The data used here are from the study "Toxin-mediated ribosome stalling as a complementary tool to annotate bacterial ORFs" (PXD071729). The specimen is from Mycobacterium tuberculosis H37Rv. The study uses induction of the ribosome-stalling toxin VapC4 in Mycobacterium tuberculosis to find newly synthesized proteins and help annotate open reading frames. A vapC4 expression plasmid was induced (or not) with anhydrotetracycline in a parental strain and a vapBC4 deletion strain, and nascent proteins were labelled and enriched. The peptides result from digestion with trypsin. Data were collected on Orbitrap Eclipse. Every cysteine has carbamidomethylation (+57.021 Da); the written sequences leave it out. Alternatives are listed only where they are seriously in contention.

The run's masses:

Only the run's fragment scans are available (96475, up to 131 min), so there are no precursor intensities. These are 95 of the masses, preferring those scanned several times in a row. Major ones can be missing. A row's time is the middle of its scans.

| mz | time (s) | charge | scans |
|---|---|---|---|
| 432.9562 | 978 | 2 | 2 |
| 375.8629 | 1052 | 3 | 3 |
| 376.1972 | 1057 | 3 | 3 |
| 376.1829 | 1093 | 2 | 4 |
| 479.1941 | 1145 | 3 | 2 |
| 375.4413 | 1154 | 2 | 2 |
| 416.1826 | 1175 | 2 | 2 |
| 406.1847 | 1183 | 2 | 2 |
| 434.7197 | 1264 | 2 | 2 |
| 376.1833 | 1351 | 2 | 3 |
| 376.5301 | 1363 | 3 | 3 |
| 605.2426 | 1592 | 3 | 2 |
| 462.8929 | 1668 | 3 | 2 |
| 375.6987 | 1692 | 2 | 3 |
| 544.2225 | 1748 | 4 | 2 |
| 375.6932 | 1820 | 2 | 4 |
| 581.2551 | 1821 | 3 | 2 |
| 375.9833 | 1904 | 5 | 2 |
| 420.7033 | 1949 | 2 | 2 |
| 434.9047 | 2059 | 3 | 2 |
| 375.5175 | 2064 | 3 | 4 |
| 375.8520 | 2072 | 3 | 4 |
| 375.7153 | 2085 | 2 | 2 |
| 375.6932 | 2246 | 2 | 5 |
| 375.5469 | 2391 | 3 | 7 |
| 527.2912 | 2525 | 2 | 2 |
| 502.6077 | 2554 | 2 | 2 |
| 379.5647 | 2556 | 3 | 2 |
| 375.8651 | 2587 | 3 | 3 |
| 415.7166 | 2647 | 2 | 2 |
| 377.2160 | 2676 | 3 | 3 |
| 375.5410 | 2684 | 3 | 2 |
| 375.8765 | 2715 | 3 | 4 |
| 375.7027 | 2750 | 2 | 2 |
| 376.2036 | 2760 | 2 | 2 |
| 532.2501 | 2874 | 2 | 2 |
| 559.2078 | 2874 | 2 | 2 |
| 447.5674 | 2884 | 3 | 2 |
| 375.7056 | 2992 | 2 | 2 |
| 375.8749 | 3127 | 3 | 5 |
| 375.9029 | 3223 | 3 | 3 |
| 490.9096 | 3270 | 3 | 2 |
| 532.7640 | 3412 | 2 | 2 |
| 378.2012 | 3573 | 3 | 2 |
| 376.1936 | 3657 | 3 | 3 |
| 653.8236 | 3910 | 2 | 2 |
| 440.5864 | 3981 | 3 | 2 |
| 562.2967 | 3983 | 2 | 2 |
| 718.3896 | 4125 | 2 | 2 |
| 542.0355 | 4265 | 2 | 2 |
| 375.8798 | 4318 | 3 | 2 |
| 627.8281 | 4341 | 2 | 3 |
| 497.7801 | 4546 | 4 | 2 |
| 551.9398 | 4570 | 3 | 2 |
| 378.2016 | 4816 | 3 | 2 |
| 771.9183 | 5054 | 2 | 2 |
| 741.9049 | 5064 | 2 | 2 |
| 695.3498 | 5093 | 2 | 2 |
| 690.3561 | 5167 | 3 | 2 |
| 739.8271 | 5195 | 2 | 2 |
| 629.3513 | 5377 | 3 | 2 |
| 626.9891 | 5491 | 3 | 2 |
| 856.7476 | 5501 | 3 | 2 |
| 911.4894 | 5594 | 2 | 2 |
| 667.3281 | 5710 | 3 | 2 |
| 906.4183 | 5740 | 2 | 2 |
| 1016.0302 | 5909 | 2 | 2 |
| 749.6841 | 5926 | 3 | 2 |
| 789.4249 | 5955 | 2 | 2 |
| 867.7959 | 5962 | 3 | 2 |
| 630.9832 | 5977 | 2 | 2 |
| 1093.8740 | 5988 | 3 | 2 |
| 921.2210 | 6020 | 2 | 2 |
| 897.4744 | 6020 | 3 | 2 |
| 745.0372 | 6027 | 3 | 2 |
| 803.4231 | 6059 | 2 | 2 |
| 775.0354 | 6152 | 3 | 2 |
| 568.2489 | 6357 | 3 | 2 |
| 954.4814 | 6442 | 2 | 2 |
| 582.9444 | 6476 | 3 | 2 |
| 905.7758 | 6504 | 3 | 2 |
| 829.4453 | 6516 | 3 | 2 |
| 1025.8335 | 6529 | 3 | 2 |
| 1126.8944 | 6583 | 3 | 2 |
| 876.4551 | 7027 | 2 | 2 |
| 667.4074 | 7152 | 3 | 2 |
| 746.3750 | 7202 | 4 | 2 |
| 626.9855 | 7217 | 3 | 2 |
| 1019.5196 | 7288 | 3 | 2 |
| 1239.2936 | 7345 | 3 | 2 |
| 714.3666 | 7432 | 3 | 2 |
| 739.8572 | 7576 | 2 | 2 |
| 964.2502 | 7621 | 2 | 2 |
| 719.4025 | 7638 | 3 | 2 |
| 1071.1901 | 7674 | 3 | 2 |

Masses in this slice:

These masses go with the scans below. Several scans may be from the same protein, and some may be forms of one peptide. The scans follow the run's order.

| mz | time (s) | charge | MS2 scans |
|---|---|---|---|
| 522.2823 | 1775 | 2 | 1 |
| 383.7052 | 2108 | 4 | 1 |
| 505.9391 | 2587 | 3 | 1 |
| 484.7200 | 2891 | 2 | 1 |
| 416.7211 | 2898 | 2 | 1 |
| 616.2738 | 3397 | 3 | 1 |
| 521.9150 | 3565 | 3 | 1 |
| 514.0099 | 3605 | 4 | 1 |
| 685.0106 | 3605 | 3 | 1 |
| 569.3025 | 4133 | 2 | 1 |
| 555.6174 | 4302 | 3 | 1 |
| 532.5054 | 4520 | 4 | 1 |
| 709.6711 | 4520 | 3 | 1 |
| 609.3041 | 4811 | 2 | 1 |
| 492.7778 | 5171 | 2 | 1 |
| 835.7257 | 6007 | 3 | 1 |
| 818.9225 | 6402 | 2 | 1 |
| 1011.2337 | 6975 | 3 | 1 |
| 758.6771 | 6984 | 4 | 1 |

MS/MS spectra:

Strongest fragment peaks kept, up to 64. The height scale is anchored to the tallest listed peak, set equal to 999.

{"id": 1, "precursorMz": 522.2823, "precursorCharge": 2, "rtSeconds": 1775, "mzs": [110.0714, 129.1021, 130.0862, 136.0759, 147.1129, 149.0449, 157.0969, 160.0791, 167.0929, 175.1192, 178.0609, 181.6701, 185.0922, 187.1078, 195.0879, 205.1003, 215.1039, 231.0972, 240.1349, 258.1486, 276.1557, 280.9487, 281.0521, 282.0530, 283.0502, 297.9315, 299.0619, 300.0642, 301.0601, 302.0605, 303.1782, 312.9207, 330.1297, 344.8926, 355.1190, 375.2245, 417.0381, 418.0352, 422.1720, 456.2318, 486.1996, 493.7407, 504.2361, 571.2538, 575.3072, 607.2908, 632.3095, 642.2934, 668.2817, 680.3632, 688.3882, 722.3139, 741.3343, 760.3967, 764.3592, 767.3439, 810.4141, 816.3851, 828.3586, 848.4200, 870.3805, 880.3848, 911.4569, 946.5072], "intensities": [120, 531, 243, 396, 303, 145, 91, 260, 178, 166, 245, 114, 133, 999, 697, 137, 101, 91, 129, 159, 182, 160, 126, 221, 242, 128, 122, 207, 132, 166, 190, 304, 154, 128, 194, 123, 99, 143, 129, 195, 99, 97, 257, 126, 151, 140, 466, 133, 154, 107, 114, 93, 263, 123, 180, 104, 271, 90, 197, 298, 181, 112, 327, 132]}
Peptide: PSVKPICDK - 0.90
From: Large ribosomal subunit protein bL36 (rpmJ, P9WH89)
Ion assignments: 129.1021 [y1-H2O]; 632.3095 [y5]; 147.1129 [y1]; 130.0862 [y1-NH3]; 185.0922 [b2]; 946.5072 [y8]; 422.1720 [y3]; 760.3967 [y6]; 157.0969 [a2]

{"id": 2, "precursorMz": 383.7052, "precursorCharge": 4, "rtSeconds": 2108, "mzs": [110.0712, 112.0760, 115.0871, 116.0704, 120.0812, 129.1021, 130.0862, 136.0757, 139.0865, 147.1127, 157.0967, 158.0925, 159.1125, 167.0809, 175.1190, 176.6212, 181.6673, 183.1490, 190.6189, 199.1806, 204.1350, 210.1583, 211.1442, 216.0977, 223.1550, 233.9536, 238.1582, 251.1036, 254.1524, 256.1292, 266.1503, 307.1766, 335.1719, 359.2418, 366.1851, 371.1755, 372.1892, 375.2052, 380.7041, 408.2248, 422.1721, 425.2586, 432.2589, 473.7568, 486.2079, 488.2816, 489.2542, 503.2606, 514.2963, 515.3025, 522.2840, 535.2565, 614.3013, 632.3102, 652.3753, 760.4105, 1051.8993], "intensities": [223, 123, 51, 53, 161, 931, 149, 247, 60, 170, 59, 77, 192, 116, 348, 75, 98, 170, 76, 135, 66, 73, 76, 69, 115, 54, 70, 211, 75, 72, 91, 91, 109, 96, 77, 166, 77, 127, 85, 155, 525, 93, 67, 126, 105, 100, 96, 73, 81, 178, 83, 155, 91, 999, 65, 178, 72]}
Against scan 1, this peptide measures about 488.24 Da heavier. The peaks in common include scan 1's y1, y3, y5 and y6.
Peptide: M[Oxidation]KVNPSVKPICDK - 0.99
From: Large ribosomal subunit protein bL36 (rpmJ, P9WH89)
Ion assignments: 632.3102 [y5]; 129.1021 [y1-H2O]; 422.1721 [y3]; 760.4105 [y6]; 147.1127 [y1]; 371.1755 [int. PIC]; 535.2565 [y4]; 130.0862 [y1-NH3]; 375.2052 [b3]; 473.7568 [y8^2]; 489.2542 [b4]; 614.3013 [y5-H2O]; 380.7041 [y6^2]; 522.2840 [y9^2]; 372.1892 [y6-NH3^2]

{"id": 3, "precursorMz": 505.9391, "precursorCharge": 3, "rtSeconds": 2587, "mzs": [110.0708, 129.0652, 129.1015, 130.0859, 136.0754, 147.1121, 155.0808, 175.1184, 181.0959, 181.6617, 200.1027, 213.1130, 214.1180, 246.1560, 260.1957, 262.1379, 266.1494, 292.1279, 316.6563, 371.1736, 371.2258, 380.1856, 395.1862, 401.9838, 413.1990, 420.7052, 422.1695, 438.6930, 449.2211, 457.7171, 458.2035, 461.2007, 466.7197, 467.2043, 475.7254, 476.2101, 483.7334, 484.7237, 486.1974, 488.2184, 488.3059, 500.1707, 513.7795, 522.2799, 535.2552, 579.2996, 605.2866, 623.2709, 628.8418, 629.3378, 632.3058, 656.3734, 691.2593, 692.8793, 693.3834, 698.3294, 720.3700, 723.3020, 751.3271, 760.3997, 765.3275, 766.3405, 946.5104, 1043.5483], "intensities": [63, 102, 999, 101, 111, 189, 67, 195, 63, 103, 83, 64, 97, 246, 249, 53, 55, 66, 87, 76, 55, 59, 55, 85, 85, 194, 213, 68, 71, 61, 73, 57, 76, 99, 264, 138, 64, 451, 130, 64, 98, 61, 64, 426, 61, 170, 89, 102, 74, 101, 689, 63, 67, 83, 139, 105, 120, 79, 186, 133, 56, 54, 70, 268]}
Compared with scan 2, the neutral mass is about 16.00 Da lighter. Shared peaks include scan 2's y1, y3, y4, y5, y6 and y9^2.
Peptide: MKVNPSVKPICDK - 0.99
From: Large ribosomal subunit protein bL36 (rpmJ, P9WH89)
Ion assignments: 129.1015 [y1-H2O]; 632.3058 [y5]; 522.2799 [y9^2]; 1043.5483 [y9]; 422.1695 [y3]; 147.1121 [y1]; 579.2996 [y10^2]; 693.3834 [y12^2+i]; 760.3997 [y6]; 486.1974 [int. PICD]; 130.0859 [y1-NH3]; 629.3378 [y11^2+i]; 316.6563 [y5^2]; 692.8793 [y12^2]; 371.1736 [int. PIC]; 628.8418 [y11^2]; 946.5104 [y8]; 535.2552 [y4]; 262.1379 [y2]

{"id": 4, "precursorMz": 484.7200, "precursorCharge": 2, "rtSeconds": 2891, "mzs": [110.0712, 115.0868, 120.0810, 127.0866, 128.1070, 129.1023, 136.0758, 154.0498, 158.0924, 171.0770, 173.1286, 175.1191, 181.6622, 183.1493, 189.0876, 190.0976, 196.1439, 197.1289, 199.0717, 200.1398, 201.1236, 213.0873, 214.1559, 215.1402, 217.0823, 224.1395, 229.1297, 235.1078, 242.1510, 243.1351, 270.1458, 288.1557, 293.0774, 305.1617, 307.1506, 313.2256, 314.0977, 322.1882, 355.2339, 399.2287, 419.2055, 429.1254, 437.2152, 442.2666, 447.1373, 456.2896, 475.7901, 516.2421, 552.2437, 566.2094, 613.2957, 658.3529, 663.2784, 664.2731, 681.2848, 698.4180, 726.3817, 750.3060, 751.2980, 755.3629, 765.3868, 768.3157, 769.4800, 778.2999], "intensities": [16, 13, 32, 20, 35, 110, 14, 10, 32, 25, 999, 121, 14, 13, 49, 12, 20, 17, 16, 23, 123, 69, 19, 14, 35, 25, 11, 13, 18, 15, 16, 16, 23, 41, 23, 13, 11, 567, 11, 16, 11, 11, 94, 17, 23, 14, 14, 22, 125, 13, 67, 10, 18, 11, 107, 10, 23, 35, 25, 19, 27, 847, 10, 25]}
Peptide: SLSEDDFR - 0.99
From: Methyltransferase domain-containing protein (Rv2675c, I6Y1G8)
Ion assignments: 173.1286 [a2]; 768.3157 [y6]; 322.1882 [y2]; 552.2437 [y4]; 201.1236 [b2]; 175.1191 [y1]; 681.2848 [y5]; 437.2152 [y3]; 189.0876 [int. SE-CO]; 305.1617 [y2-NH3]; 750.3060 [y6-H2O]; 217.0823 [int. SE]; 158.0924 [y1-NH3]; 120.0810 [immonium F]; 447.1373 [int. SEDD]; 663.2784 [y5-H2O]; 199.0717 [int. SE-H2O]; 270.1458 [b3-H2O]; 288.1557 [b3]; 419.2055 [y3-H2O]
Probable co-eluting peptide: QLLPPEDR, charge 2, m/z 484.26; its peaks: 242.1510 [b2]; 355.2339 [b3]; 516.2421 [y4]; 613.2957 [y5]; 726.3817 [y6]

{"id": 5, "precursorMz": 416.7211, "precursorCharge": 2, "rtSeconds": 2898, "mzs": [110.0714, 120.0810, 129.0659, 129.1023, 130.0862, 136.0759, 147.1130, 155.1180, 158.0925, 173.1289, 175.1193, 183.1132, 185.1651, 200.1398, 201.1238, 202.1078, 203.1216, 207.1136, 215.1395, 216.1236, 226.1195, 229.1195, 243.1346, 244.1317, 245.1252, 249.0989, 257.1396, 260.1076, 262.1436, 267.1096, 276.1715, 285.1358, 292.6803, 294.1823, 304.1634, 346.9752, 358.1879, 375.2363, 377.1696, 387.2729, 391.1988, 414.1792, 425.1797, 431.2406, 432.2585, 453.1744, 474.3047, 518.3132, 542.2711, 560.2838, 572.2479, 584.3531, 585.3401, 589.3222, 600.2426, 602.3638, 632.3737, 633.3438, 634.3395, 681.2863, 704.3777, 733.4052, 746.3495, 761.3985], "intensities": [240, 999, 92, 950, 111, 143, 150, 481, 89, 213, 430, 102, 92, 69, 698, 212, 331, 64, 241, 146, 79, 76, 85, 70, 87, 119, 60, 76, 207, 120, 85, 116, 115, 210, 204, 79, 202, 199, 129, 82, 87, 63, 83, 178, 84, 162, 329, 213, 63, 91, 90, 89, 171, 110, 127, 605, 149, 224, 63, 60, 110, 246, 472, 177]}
Peptide: AGADMLVR - 0.90
From: dTDP-glucose 4,6-dehydratase (rmlB, P9WN65)
Ion assignments: 175.1193 [y1]; 633.3438 [y5]; 518.3132 [y4]; 761.3985 [y7]; 704.3777 [y6]; 129.0659 [b2]; 158.0925 [y1-NH3]; 387.2729 [y3]
Probable co-eluting peptide: FKDLGEEHFK, charge 3, m/z 417.21; its peaks: 147.1130 [y1]; 276.1715 [b2]; 294.1823 [y2]; 391.1988 [b3]; 431.2406 [y3]; 560.2838 [y4]; 746.3495 [y6]

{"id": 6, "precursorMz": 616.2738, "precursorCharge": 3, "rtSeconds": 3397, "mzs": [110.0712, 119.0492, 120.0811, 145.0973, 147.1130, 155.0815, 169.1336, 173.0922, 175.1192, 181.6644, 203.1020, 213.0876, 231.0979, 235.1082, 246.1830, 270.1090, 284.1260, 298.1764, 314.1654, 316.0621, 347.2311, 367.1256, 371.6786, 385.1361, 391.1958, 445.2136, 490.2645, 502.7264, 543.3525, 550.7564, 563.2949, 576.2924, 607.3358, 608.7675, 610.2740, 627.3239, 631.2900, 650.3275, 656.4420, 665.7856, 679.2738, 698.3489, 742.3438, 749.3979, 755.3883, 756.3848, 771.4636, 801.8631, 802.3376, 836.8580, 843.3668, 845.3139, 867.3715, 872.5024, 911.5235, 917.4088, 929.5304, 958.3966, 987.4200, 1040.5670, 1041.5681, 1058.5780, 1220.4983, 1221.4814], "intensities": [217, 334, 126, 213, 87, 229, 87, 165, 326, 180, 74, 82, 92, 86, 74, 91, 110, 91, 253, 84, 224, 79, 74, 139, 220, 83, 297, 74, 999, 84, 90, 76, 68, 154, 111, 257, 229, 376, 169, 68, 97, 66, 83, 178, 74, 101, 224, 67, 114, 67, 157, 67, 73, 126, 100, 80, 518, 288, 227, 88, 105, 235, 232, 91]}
Peptide: LMDRDPDDFDHVTDR - 0.99
From: dTDP-glucose 4,6-dehydratase (rmlB, P9WN65)
Ion assignments: 175.1192 [y1]; 490.2645 [y4]; 958.3966 [b8]; 627.3239 [y5]; 314.1654 [y5^2]; 1220.4983 [b10]; 631.2900 [b5]; 987.4200 [y8-NH3]; 391.1958 [y3]; 110.0712 [immonium H]; 843.3668 [b7]; 608.7675 [y10^2]; 120.0811 [immonium F]; 610.2740 [precursor-H2O^3]; 679.2738 [b11^2]; 445.2136 [y7^2]; 742.3438 [y6]; 502.7264 [y8^2]; 371.6786 [y6^2]; 867.3715 [y14^2]; 836.8580 [b14^2]
Probable co-eluting peptide: ATEGTDIPVTVK, charge 2, m/z 615.83; its peaks: 147.1130 [y1]; 173.0922 [b2]; 246.1830 [y2]; 347.2311 [y3]; 543.3525 [y5]; 771.4636 [y7]; 929.5304 [y9]; 1058.5780 [y10]

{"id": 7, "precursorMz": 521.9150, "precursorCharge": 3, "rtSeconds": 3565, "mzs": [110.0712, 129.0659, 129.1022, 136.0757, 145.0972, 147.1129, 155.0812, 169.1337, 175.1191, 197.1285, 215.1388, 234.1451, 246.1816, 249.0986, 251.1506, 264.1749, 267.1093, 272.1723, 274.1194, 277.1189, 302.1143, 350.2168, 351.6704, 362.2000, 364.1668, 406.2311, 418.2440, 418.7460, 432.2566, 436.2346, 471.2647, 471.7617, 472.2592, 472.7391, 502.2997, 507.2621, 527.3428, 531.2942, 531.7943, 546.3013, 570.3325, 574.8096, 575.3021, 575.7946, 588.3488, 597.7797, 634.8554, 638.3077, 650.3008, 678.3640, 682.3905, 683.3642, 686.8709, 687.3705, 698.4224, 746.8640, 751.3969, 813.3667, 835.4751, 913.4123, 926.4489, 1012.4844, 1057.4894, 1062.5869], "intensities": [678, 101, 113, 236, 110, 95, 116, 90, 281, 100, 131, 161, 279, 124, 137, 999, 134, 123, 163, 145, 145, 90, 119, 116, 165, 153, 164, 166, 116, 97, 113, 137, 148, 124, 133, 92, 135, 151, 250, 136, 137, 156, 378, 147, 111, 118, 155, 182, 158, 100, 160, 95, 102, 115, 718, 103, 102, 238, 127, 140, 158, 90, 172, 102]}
Peptide: DWIHVDDHNSAVR - 0.99
From: dTDP-glucose 4,6-dehydratase (rmlB, P9WN65)
Ion assignments: 110.0712 [immonium H]; 175.1191 [y1]; 274.1194 [a2]; 302.1143 [b2]; 913.4123 [y8]; 546.3013 [y5]; 432.2566 [y4]; 683.3642 [y6]; 1012.4844 [y9]
Probable co-eluting peptide: AGQLHMIYEDTASK, charge 3, m/z 521.92; its peaks: 129.0659 [b2]; 147.1129 [y1]; 234.1451 [y2]; 406.2311 [y4]; 638.3077 [b6]; 650.3008 [y6]; 751.3969 [b7]; 813.3667 [y7]; 926.4489 [y8]; 1057.4894 [y9]

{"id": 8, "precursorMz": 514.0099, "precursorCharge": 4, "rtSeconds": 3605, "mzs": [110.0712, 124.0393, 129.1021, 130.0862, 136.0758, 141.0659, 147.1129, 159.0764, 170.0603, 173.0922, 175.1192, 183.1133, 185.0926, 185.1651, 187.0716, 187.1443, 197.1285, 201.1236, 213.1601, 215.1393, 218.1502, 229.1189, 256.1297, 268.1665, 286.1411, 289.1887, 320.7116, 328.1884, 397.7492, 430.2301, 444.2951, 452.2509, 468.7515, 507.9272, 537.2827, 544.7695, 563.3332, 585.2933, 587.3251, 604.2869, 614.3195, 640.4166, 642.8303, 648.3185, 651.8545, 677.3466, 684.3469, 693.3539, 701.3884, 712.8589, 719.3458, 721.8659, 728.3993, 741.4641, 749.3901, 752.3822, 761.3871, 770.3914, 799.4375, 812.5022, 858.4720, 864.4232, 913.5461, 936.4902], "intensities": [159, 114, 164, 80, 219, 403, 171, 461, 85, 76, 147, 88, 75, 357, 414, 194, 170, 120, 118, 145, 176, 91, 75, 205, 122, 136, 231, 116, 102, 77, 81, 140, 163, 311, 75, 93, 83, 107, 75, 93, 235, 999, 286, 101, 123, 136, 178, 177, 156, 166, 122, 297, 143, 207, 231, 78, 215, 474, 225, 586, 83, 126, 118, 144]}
Peptide: GEVLDPGTGPGHHAIYYAAK - 0.99
From: Methyltransferase domain-containing protein (Rv2675c, I6Y1G8)
Ion assignments: 770.3914 [y15^2]; 159.0764 [a2]; 187.0716 [b2]; 185.1651 [int. VL-CO]; 721.8659 [y14^2]; 642.8303 [y12^2]; 614.3195 [y11^2]; 799.4375 [y7]; 136.0758 [immonium Y]; 761.3871 [y15-H2O^2]; 684.3469 [y13-H2O^2]; 693.3539 [y13^2]; 218.1502 [y2]; 147.1129 [y1]; 712.8589 [y14-H2O^2]; 129.1021 [y1-H2O]; 468.7515 [y8^2]; 110.0712 [immonium H]; 936.4902 [y8]; 728.3993 [y6]; 452.2509 [y4]; 289.1887 [y3]; 286.1411 [b3]; 201.1236 [y2-NH3]; 213.1601 [int. VL]; 328.1884 [int. VLD]; 229.1189 [int. EV]; 130.0862 [y1-NH3]; 537.2827 [y9^2]; 256.1297 [int. PGT]
Probable co-eluting peptide: LTATPVAVVR, charge 2, m/z 513.82; its peaks: 175.1192 [y1]; 215.1393 [b2]; 444.2951 [y4]; 640.4166 [y6]; 741.4641 [y7]; 812.5022 [y8]; 913.5461 [y9]

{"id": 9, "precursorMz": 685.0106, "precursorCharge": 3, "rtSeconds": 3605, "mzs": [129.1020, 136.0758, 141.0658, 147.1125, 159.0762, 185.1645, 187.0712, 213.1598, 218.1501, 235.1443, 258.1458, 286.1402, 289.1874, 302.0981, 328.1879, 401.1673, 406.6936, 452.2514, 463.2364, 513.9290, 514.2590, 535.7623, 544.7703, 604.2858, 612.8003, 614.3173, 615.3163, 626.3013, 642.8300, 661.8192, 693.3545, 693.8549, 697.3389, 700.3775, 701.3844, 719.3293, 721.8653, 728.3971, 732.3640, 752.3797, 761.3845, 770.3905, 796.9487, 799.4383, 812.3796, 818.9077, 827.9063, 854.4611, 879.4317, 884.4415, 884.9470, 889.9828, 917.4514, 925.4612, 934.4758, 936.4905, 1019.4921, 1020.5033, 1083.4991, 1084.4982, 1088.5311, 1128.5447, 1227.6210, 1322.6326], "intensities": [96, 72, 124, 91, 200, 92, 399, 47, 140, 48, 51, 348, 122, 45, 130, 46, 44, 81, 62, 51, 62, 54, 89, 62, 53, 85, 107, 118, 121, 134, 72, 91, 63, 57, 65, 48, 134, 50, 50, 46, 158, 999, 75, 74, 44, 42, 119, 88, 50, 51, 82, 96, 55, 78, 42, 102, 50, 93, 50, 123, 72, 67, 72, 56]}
Same neutral mass as scan 8, at another charge and at about the same time. The peaks in common include scan 8's y6, y7, y8, y11^2, y12^2, y13^2, y14^2 and y15^2.
Peptide: GEVLDPGTGPGHHAIYYAAK - 0.99
From: Methyltransferase domain-containing protein (Rv2675c, I6Y1G8)
Ion assignments: 770.3905 [y15^2]; 187.0712 [b2]; 286.1402 [b3]; 159.0762 [a2]; 761.3845 [y15-H2O^2]; 218.1501 [y2]; 721.8653 [y14^2]; 328.1879 [int. VLD]; 289.1874 [y3]; 642.8300 [y12^2]; 827.9063 [y16^2]; 615.3163 [y5]; 936.4905 [y8]; 129.1020 [y1-H2O]; 185.1645 [int. VL-CO]; 693.8549 [y13^2+i]; 147.1125 [y1]; 614.3173 [y11^2]; 884.9470 [y17^2+i]; 452.2514 [y4]; 925.4612 [y18-NH3^2]; 799.4383 [y7]; 1227.6210 [y11]; 693.3545 [y13^2]; 136.0758 [immonium Y]; 514.2590 [b5]; 884.4415 [y17^2]; 258.1458 [a3]; 728.3971 [y6]; 213.1598 [int. VL]; 818.9077 [y16-H2O^2]

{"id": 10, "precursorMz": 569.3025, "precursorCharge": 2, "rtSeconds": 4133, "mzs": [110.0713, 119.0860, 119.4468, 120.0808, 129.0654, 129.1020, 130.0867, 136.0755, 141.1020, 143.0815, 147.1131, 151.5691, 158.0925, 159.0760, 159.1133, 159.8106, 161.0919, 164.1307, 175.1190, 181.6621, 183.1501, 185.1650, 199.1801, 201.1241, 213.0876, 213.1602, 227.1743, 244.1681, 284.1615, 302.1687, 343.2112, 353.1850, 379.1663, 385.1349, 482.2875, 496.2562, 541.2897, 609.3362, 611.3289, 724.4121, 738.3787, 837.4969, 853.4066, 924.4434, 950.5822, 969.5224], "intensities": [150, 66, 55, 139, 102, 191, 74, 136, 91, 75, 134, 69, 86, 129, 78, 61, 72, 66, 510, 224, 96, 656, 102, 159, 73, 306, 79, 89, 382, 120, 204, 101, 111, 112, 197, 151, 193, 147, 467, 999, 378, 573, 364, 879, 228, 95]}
Peptide: VLADELASYR at M+1 - 0.99
From: Phosphoribosyltransferase domain-containing protein (Rv2143, O06232)
Ion assignments: 924.4434 [y8]; 185.1650 [a2]; 175.1190 [y1]; 738.3787 [y6]; 853.4066 [y7]; 213.1602 [b2]; 496.2562 [y4]; 609.3362 [y5]; 136.0755 [immonium Y]; 158.0925 [y1-NH3]

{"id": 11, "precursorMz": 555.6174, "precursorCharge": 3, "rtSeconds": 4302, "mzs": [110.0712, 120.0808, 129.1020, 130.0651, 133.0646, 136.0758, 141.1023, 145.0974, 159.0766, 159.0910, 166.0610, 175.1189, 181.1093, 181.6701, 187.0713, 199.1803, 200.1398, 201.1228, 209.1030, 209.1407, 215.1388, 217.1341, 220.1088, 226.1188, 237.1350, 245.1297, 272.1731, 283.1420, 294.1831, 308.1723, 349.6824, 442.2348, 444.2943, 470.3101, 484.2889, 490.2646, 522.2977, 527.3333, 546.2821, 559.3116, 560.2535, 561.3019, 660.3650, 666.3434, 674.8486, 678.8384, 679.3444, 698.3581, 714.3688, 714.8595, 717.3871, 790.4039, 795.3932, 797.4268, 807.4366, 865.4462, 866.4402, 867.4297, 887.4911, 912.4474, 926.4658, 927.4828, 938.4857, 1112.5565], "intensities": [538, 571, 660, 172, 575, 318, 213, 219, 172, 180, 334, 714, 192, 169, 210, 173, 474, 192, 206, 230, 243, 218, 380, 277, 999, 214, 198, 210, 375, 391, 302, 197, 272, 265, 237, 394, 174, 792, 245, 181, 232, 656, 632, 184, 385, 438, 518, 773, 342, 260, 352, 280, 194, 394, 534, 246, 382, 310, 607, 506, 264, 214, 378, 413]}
Peptide: VHAPFWEVHATRVD at M+1 - 0.99
From: Methyltransferase domain-containing protein (Rv2675c, I6Y1G8)
Ion assignments: 237.1350 [b2]; 698.3581 [y6]; 561.3019 [y5]; 120.0808 [immonium F]; 110.0712 [immonium H]; 679.3444 [y11^2+i]; 678.8384 [y11^2]; 1112.5565 [y9]; 490.2646 [y4]; 797.4268 [y7]; 308.1723 [b3]; 714.3688 [y12^2]; 867.4297 [b7]; 349.6824 [y6^2]; 926.4658 [y8]; 560.2535 [int. PFWE]; 209.1407 [a2]; 159.0910 [immonium W]

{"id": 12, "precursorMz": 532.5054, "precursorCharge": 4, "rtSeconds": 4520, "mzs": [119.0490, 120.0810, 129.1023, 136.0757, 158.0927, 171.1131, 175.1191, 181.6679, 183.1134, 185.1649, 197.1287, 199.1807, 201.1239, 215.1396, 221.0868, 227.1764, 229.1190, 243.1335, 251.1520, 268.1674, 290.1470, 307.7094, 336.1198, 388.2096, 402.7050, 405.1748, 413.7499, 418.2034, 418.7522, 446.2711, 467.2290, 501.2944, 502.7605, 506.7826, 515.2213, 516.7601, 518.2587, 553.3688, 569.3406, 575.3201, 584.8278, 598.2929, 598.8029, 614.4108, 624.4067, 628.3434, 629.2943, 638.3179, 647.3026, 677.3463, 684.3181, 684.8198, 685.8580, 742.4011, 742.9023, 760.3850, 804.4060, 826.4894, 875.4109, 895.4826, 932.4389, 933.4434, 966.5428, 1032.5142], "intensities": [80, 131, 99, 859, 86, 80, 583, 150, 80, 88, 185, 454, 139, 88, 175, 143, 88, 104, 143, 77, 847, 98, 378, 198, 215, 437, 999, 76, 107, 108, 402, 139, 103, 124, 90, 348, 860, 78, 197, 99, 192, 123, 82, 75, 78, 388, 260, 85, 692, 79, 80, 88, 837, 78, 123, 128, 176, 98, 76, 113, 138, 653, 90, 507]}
Peptide: LHHISTDEVYGDLELDDR - 0.99
From: dTDP-glucose 4,6-dehydratase (rmlB, P9WN65)
Ion assignments: 518.2587 [y4]; 136.0757 [immonium Y]; 290.1470 [y2]; 647.3026 [y5]; 933.4434 [b8]; 175.1191 [y1]; 1032.5142 [b9]; 405.1748 [y3]; 467.2290 [b8^2]; 336.1198 [int. YGD]; 516.7601 [b9^2]; 629.2943 [y5-H2O]; 402.7050 [b7^2]; 388.2096 [b3]; 804.4060 [b7]; 251.1520 [b2]; 501.2944 [b4]; 201.1239 [int. IS]; 932.4389 [y8]; 760.3850 [y6]; 598.2929 [b10^2]; 243.1335 [int. LE]; 229.1190 [int. EV]; 684.8198 [b12^2+i]; 215.1396 [int. LE-CO]; 158.0927 [y1-NH3]; 183.1134 [int. IS-H2O]; 684.3181 [b12^2]; 875.4109 [y7]; 418.2034 [b11^3]

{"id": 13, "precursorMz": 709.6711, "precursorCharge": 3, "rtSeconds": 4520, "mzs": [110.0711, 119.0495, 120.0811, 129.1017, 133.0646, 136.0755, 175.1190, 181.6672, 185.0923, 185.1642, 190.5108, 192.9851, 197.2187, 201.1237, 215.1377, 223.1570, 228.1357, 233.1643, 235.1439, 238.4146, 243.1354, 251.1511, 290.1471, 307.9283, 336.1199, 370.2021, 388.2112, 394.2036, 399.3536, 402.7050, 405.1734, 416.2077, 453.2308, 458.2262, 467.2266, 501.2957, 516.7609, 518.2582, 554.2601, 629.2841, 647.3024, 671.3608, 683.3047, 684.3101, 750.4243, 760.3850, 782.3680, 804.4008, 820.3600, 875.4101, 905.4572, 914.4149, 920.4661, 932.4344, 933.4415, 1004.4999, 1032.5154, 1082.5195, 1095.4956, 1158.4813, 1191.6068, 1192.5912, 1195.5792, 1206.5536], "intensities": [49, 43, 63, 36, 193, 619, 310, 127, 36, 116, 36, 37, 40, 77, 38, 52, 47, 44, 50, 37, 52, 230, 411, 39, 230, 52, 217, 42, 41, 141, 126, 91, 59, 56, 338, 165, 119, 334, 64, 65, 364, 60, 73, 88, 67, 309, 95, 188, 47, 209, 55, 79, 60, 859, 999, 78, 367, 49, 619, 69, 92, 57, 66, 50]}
Same neutral mass as scan 12, at another charge and at about the same time. The peaks in common include that scan's y1, y2, y3, y4, y5, y6, y7 and y8.
Peptide: LHHISTDEVYGDLELDDR - 0.99
From: dTDP-glucose 4,6-dehydratase (rmlB, P9WN65)
Ion assignments: 933.4415 [b8]; 932.4344 [y8]; 136.0755 [immonium Y]; 1095.4956 [y9]; 290.1471 [y2]; 1032.5154 [b9]; 647.3024 [y5]; 467.2266 [b8^2]; 518.2582 [y4]; 175.1190 [y1]; 760.3850 [y6]; 336.1199 [int. YGD]; 251.1511 [b2]; 388.2112 [b3]; 875.4101 [y7]; 804.4008 [b7]; 501.2957 [b4]; 402.7050 [b7^2]; 405.1734 [y3]; 516.7609 [b9^2]; 684.3101 [b12^2]; 914.4149 [y8-H2O]; 201.1237 [int. IS]; 1195.5792 [b10]; 629.2841 [y5-H2O]; 671.3608 [b6-H2O]; 458.2262 [b8-H2O^2]; 243.1354 [int. LE]; 370.2021 [b3-H2O]; 223.1570 [a2]; 110.0711 [immonium H]; 215.1377 [int. LE-CO]

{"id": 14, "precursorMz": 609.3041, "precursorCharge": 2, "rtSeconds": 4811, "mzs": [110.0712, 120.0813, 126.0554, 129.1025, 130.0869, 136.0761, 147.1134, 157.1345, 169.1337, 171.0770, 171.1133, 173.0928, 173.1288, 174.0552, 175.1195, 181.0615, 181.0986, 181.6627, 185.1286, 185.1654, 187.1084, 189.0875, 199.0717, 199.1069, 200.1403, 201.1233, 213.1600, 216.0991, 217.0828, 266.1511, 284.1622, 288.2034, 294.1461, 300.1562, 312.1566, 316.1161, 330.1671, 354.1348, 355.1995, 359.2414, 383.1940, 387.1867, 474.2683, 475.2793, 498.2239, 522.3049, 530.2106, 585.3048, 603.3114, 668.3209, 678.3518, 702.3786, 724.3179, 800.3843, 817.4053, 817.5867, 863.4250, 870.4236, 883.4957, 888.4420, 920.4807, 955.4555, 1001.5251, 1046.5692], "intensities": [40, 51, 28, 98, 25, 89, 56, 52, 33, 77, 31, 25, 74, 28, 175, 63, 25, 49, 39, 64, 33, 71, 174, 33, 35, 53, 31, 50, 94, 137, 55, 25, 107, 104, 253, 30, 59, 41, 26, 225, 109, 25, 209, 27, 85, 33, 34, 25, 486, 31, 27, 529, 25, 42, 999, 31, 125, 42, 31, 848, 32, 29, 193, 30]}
Peptide: ESLADVEDAIR - 0.99
From: dTDP-glucose 4,6-dehydratase (rmlB, P9WN65)
Ion assignments: 817.4053 [y7]; 888.4420 [y8]; 702.3786 [y6]; 603.3114 [y5]; 312.1566 [b3-H2O]; 359.2414 [y3]; 474.2683 [y4]; 1001.5251 [y9]; 175.1195 [y1]; 199.0717 [b2-H2O]; 383.1940 [b4-H2O]; 300.1562 [int. LAD]; 217.0828 [b2]; 498.2239 [b5-H2O]; 173.1288 [int. SL-CO]; 189.0875 [a2]; 330.1671 [b3]; 201.1233 [int. SL]; 157.1345 [int. LA-CO]; 800.3843 [y7-NH3]; 185.1286 [int. LA]; 316.1161 [int. EDA]; 387.1867 [int. SLAD]; 288.2034 [y2]; 585.3048 [y5-H2O]

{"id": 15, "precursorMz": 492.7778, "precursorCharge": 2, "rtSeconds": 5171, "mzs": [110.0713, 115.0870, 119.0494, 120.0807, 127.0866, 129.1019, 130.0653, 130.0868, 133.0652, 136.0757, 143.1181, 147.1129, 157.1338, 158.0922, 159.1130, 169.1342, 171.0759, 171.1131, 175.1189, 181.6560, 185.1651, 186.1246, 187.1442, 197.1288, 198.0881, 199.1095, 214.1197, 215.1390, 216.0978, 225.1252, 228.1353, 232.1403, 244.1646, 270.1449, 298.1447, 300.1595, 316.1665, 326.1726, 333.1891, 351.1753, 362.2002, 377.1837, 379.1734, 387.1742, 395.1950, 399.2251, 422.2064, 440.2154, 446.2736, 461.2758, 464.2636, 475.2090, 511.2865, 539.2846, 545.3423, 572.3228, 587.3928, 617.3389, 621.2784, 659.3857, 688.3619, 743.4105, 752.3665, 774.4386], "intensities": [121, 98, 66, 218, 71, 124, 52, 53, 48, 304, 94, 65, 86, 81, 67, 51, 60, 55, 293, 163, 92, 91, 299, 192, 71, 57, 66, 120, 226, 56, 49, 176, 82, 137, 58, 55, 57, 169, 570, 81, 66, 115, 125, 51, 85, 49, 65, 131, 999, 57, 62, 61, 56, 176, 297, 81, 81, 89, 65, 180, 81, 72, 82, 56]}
Peptide: [Gln->pyro-Glu]-QITNVLTGR - 0.99
From: dTDP-glucose 4,6-dehydratase (rmlB, P9WN65)
Ion assignments: 446.2736 [y4]; 333.1891 [y3]; 187.1442 [int. IT-CO]; 545.3423 [y5]; 175.1189 [y1]; 216.0978 [int. TN]; 197.1288 [a2]; 659.3857 [y6]; 232.1403 [y2]; 539.2846 [b5]; 326.1726 [b3]; 440.2154 [b4]; 215.1390 [int. IT]; 186.1246 [int. NV-CO]; 158.0922 [y1-NH3]; 743.4105 [y7-NH3]; 198.0881 [int. TN-H2O]; 214.1197 [int. NV]; 422.2064 [b4-H2O]; 316.1665 [y3-NH3]; 511.2865 [a5]; 225.1252 [b2]

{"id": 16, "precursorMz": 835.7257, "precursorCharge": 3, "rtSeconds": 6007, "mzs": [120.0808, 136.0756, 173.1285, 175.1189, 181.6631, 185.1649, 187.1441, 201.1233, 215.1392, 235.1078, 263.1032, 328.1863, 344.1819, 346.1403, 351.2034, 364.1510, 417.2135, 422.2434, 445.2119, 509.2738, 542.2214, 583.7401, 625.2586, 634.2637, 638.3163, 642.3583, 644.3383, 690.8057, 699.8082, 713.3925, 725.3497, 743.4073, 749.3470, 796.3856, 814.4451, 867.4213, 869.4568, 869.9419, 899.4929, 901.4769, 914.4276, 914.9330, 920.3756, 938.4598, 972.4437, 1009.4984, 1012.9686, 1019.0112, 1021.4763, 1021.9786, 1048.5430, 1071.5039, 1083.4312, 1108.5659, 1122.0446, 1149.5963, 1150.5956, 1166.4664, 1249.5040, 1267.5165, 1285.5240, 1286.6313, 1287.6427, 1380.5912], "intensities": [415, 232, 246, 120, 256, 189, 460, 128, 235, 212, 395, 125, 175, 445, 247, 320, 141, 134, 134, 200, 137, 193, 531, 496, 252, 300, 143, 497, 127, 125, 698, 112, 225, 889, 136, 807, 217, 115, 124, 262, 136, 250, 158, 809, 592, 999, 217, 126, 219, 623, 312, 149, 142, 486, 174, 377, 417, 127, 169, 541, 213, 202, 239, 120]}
Peptide: FDTVVDCAFYHTFSTAPELQR at M+1 - 0.99
From: Methyltransferase domain-containing protein (Rv2675c, I6Y1G8)
Ion assignments: 1021.9786 [y17^2+i]; 346.1403 [b3-H2O]; 1150.5956 [y10+i]; 120.0808 [immonium F]; 263.1032 [b2]; 1149.5963 [y10]; 364.1510 [b3]; 1048.5430 [y9]; 642.3583 [y5]; 901.4769 [y8]; 914.9330 [y15^2+i]; 136.0756 [immonium Y]; 1021.4763 [y17^2]; 1012.9686 [y17-NH3^2]; 235.1078 [a2]; 814.4451 [y7]; 914.4276 [y15^2]; 445.2119 [b4-H2O]; 713.3925 [y6]; 175.1189 [y1]

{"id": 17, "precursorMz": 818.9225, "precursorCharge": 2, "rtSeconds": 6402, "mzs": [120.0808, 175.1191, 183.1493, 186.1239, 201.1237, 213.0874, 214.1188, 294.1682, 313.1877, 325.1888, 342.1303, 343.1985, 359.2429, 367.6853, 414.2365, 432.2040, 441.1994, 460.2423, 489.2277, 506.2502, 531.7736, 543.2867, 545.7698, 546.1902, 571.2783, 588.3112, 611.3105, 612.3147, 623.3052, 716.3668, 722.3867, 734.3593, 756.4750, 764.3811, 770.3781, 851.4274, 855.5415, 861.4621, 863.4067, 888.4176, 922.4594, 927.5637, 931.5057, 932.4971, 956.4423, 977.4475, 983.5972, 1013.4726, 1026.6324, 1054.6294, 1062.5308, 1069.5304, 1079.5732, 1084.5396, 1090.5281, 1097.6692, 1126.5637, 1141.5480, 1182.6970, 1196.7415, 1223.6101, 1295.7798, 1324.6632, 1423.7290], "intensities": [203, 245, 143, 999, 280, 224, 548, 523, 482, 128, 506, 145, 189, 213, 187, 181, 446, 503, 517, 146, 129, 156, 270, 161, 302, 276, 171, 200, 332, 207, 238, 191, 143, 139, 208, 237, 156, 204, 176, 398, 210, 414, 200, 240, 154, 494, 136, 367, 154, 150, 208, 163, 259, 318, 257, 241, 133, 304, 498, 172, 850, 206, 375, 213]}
Peptide: NVVTPLGWFYPSEK - 0.99
From: Conserved protein (Rv1059, O53407)
Ion assignments: 186.1239 [a2]; 1223.6101 [y10]; 214.1188 [b2]; 460.2423 [y4]; 313.1877 [b3]; 1324.6632 [y11]; 1013.4726 [y8]; 623.3052 [y5]; 1423.7290 [y12]; 770.3781 [y6]; 120.0808 [immonium F]; 612.3147 [y10^2]; 414.2365 [b4]; 956.4423 [y7]; 764.3811 [int. PLGWFY]; 1126.5637 [y9]
Probable co-eluting peptide: AGTIIGAAQVGLLAAVGR, charge 2, m/z 819.49; its peaks: 175.1191 [y1]; 343.1985 [b4]; 756.4750 [y8]; 855.5415 [y9]; 983.5972 [y10]; 1182.6970 [y13]; 1295.7798 [y14]

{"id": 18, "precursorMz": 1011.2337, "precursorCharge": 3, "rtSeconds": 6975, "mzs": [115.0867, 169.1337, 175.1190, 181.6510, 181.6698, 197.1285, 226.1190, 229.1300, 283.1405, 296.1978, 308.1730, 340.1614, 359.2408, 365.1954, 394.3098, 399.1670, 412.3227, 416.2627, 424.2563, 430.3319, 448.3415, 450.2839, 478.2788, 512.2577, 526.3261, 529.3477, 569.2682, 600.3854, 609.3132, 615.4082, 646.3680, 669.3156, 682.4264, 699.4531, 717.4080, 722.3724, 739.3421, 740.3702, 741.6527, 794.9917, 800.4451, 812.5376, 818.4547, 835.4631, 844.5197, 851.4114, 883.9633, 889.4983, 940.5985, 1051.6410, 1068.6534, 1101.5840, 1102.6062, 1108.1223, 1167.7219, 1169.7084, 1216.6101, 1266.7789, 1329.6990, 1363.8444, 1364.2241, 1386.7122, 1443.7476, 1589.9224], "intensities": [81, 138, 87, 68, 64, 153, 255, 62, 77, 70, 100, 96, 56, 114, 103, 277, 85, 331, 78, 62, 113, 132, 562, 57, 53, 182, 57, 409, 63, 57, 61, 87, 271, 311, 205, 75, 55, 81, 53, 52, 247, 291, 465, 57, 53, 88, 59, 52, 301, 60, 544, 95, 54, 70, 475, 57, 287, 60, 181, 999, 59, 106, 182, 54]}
Peptide: VAHGLPAATPWDIGGPQPVVQQLVALGAIR - 0.99
From: Methyltransferase domain-containing protein (Rv2675c, I6Y1G8)
Ion assignments: 1363.8444 [y13]; 478.2788 [b5]; 1068.6534 [y10]; 1167.7219 [y11]; 818.4547 [b9]; 600.3854 [y6]; 416.2627 [y4]; 699.4531 [y7]; 940.5985 [y9]; 812.5376 [y8]; 1216.6101 [b12]; 399.1670 [int. PWD]; 682.4264 [y13^2]; 226.1190 [int. PQ]; 800.4451 [b9-H2O]; 717.4080 [b8]; 1443.7476 [b15]; 529.3477 [y5]; 1329.6990 [b13]; 197.1285 [int. PV]; 169.1337 [int. PV-CO]; 450.2839 [a5]; 365.1954 [b4]; 1386.7122 [b14]; 308.1730 [b3]; 340.1614 [int. GGPQ]; 1101.5840 [b11]; 175.1190 [y1]; 424.2563 [int. QPVV]; 283.1405 [int. GPQ]; 722.3724 [b15^2]; 296.1978 [int. PVV]; 646.3680 [b7]; 1051.6410 [y10-NH3]; 1266.7789 [y12]; 1364.2241 [b28-NH3^2]; 359.2408 [y3]; 794.9917 [y15^2]

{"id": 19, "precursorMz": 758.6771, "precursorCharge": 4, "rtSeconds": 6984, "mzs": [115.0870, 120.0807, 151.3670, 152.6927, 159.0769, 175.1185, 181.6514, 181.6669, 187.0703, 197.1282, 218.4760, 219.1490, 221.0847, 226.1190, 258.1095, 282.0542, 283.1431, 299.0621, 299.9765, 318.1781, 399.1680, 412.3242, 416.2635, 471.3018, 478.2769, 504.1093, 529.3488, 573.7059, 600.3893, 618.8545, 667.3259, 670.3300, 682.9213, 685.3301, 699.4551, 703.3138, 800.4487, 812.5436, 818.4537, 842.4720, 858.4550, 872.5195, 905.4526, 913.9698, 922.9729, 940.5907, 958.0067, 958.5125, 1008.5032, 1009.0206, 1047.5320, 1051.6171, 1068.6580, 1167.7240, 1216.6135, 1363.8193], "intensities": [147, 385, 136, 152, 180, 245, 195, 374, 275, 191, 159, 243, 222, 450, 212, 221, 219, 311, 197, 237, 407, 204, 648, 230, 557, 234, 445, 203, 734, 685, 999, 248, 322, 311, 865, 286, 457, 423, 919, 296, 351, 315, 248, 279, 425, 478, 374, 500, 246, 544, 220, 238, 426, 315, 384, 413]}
The same neutral mass as scan 18, at another charge and at about the same time. The peaks in common include scan 18's y5, y6, y7, y8, y9, y10, y11 and y13.
Peptide: VAHGLPAATPWDIGGPQPVVQQLVALGAIR - 0.90
From: Methyltransferase domain-containing protein (Rv2675c, I6Y1G8)
Ion assignments: 818.4537 [b9]; 699.4551 [y7]; 600.3893 [y6]; 416.2635 [y4]; 478.2769 [b5]; 940.5907 [y9]; 800.4487 [b9-H2O]; 529.3488 [y5]; 1068.6580 [y10]; 812.5436 [y8]; 1363.8193 [y13]; 399.1680 [int. PWD]; 1216.6135 [b12]; 1167.7240 [y11]; 175.1185 [y1]; 1051.6171 [y10-NH3]; 283.1431 [int. GPQ]

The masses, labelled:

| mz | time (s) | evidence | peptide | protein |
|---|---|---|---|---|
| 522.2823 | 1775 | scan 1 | PSVKPICDK | rpmJ |
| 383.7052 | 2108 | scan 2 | M[Oxidation]KVNPSVKPICDK | rpmJ |
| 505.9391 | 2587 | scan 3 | MKVNPSVKPICDK | rpmJ |
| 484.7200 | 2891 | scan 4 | SLSEDDFR | Methyltransferase domain-containing protein (I6Y1G8) |
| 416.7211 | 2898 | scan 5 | AGADMLVR | rmlB |
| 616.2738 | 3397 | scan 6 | LMDRDPDDFDHVTDR | rmlB |
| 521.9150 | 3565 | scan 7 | DWIHVDDHNSAVR | rmlB |
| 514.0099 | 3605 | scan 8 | GEVLDPGTGPGHHAIYYAAK | Methyltransferase domain-containing protein (I6Y1G8) |
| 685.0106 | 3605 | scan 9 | GEVLDPGTGPGHHAIYYAAK | Methyltransferase domain-containing protein (I6Y1G8) |
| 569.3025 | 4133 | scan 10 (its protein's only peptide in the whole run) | VLADELASYR at M+1 | Phosphoribosyltransferase domain-containing protein (O06232) (rests on one peptide) |
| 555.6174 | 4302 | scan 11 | VHAPFWEVHATRVD at M+1 | Methyltransferase domain-containing protein (I6Y1G8) |
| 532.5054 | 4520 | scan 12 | LHHISTDEVYGDLELDDR | rmlB |
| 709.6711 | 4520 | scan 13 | LHHISTDEVYGDLELDDR | rmlB |
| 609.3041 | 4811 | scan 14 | ESLADVEDAIR | rmlB |
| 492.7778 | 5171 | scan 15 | [Gln->pyro-Glu]-QITNVLTGR | rmlB |
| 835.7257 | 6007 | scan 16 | FDTVVDCAFYHTFSTAPELQR at M+1 | Methyltransferase domain-containing protein (I6Y1G8) |
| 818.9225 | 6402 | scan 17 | NVVTPLGWFYPSEK | Conserved protein (O53407) |
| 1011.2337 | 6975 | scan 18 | VAHGLPAATPWDIGGPQPVVQQLVALGAIR | Methyltransferase domain-containing protein (I6Y1G8) |
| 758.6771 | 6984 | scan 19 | VAHGLPAATPWDIGGPQPVVQQLVALGAIR | Methyltransferase domain-containing protein (I6Y1G8) |

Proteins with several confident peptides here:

- Scans 1, 2 and 3: 2 peptides of Large ribosomal subunit protein bL36 (rpmJ, P9WH89). These scans cover residues 1-13 of its 37 residues.
- Scans 4, 8, 9, 11, 16, 18 and 19: 5 peptides of Methyltransferase domain-containing protein (Rv2675c, I6Y1G8). These scans cover residues 22-71, 116-136, 170-177 and 237-250 of its 250 residues.
- Scans 5, 6, 7, 12, 13, 14 and 15: 6 peptides of dTDP-glucose 4,6-dehydratase (rmlB, P9WN65). These scans cover residues 42-52, 115-132, 152-159, 191-199, 212-224 and 256-270 of its 331 residues.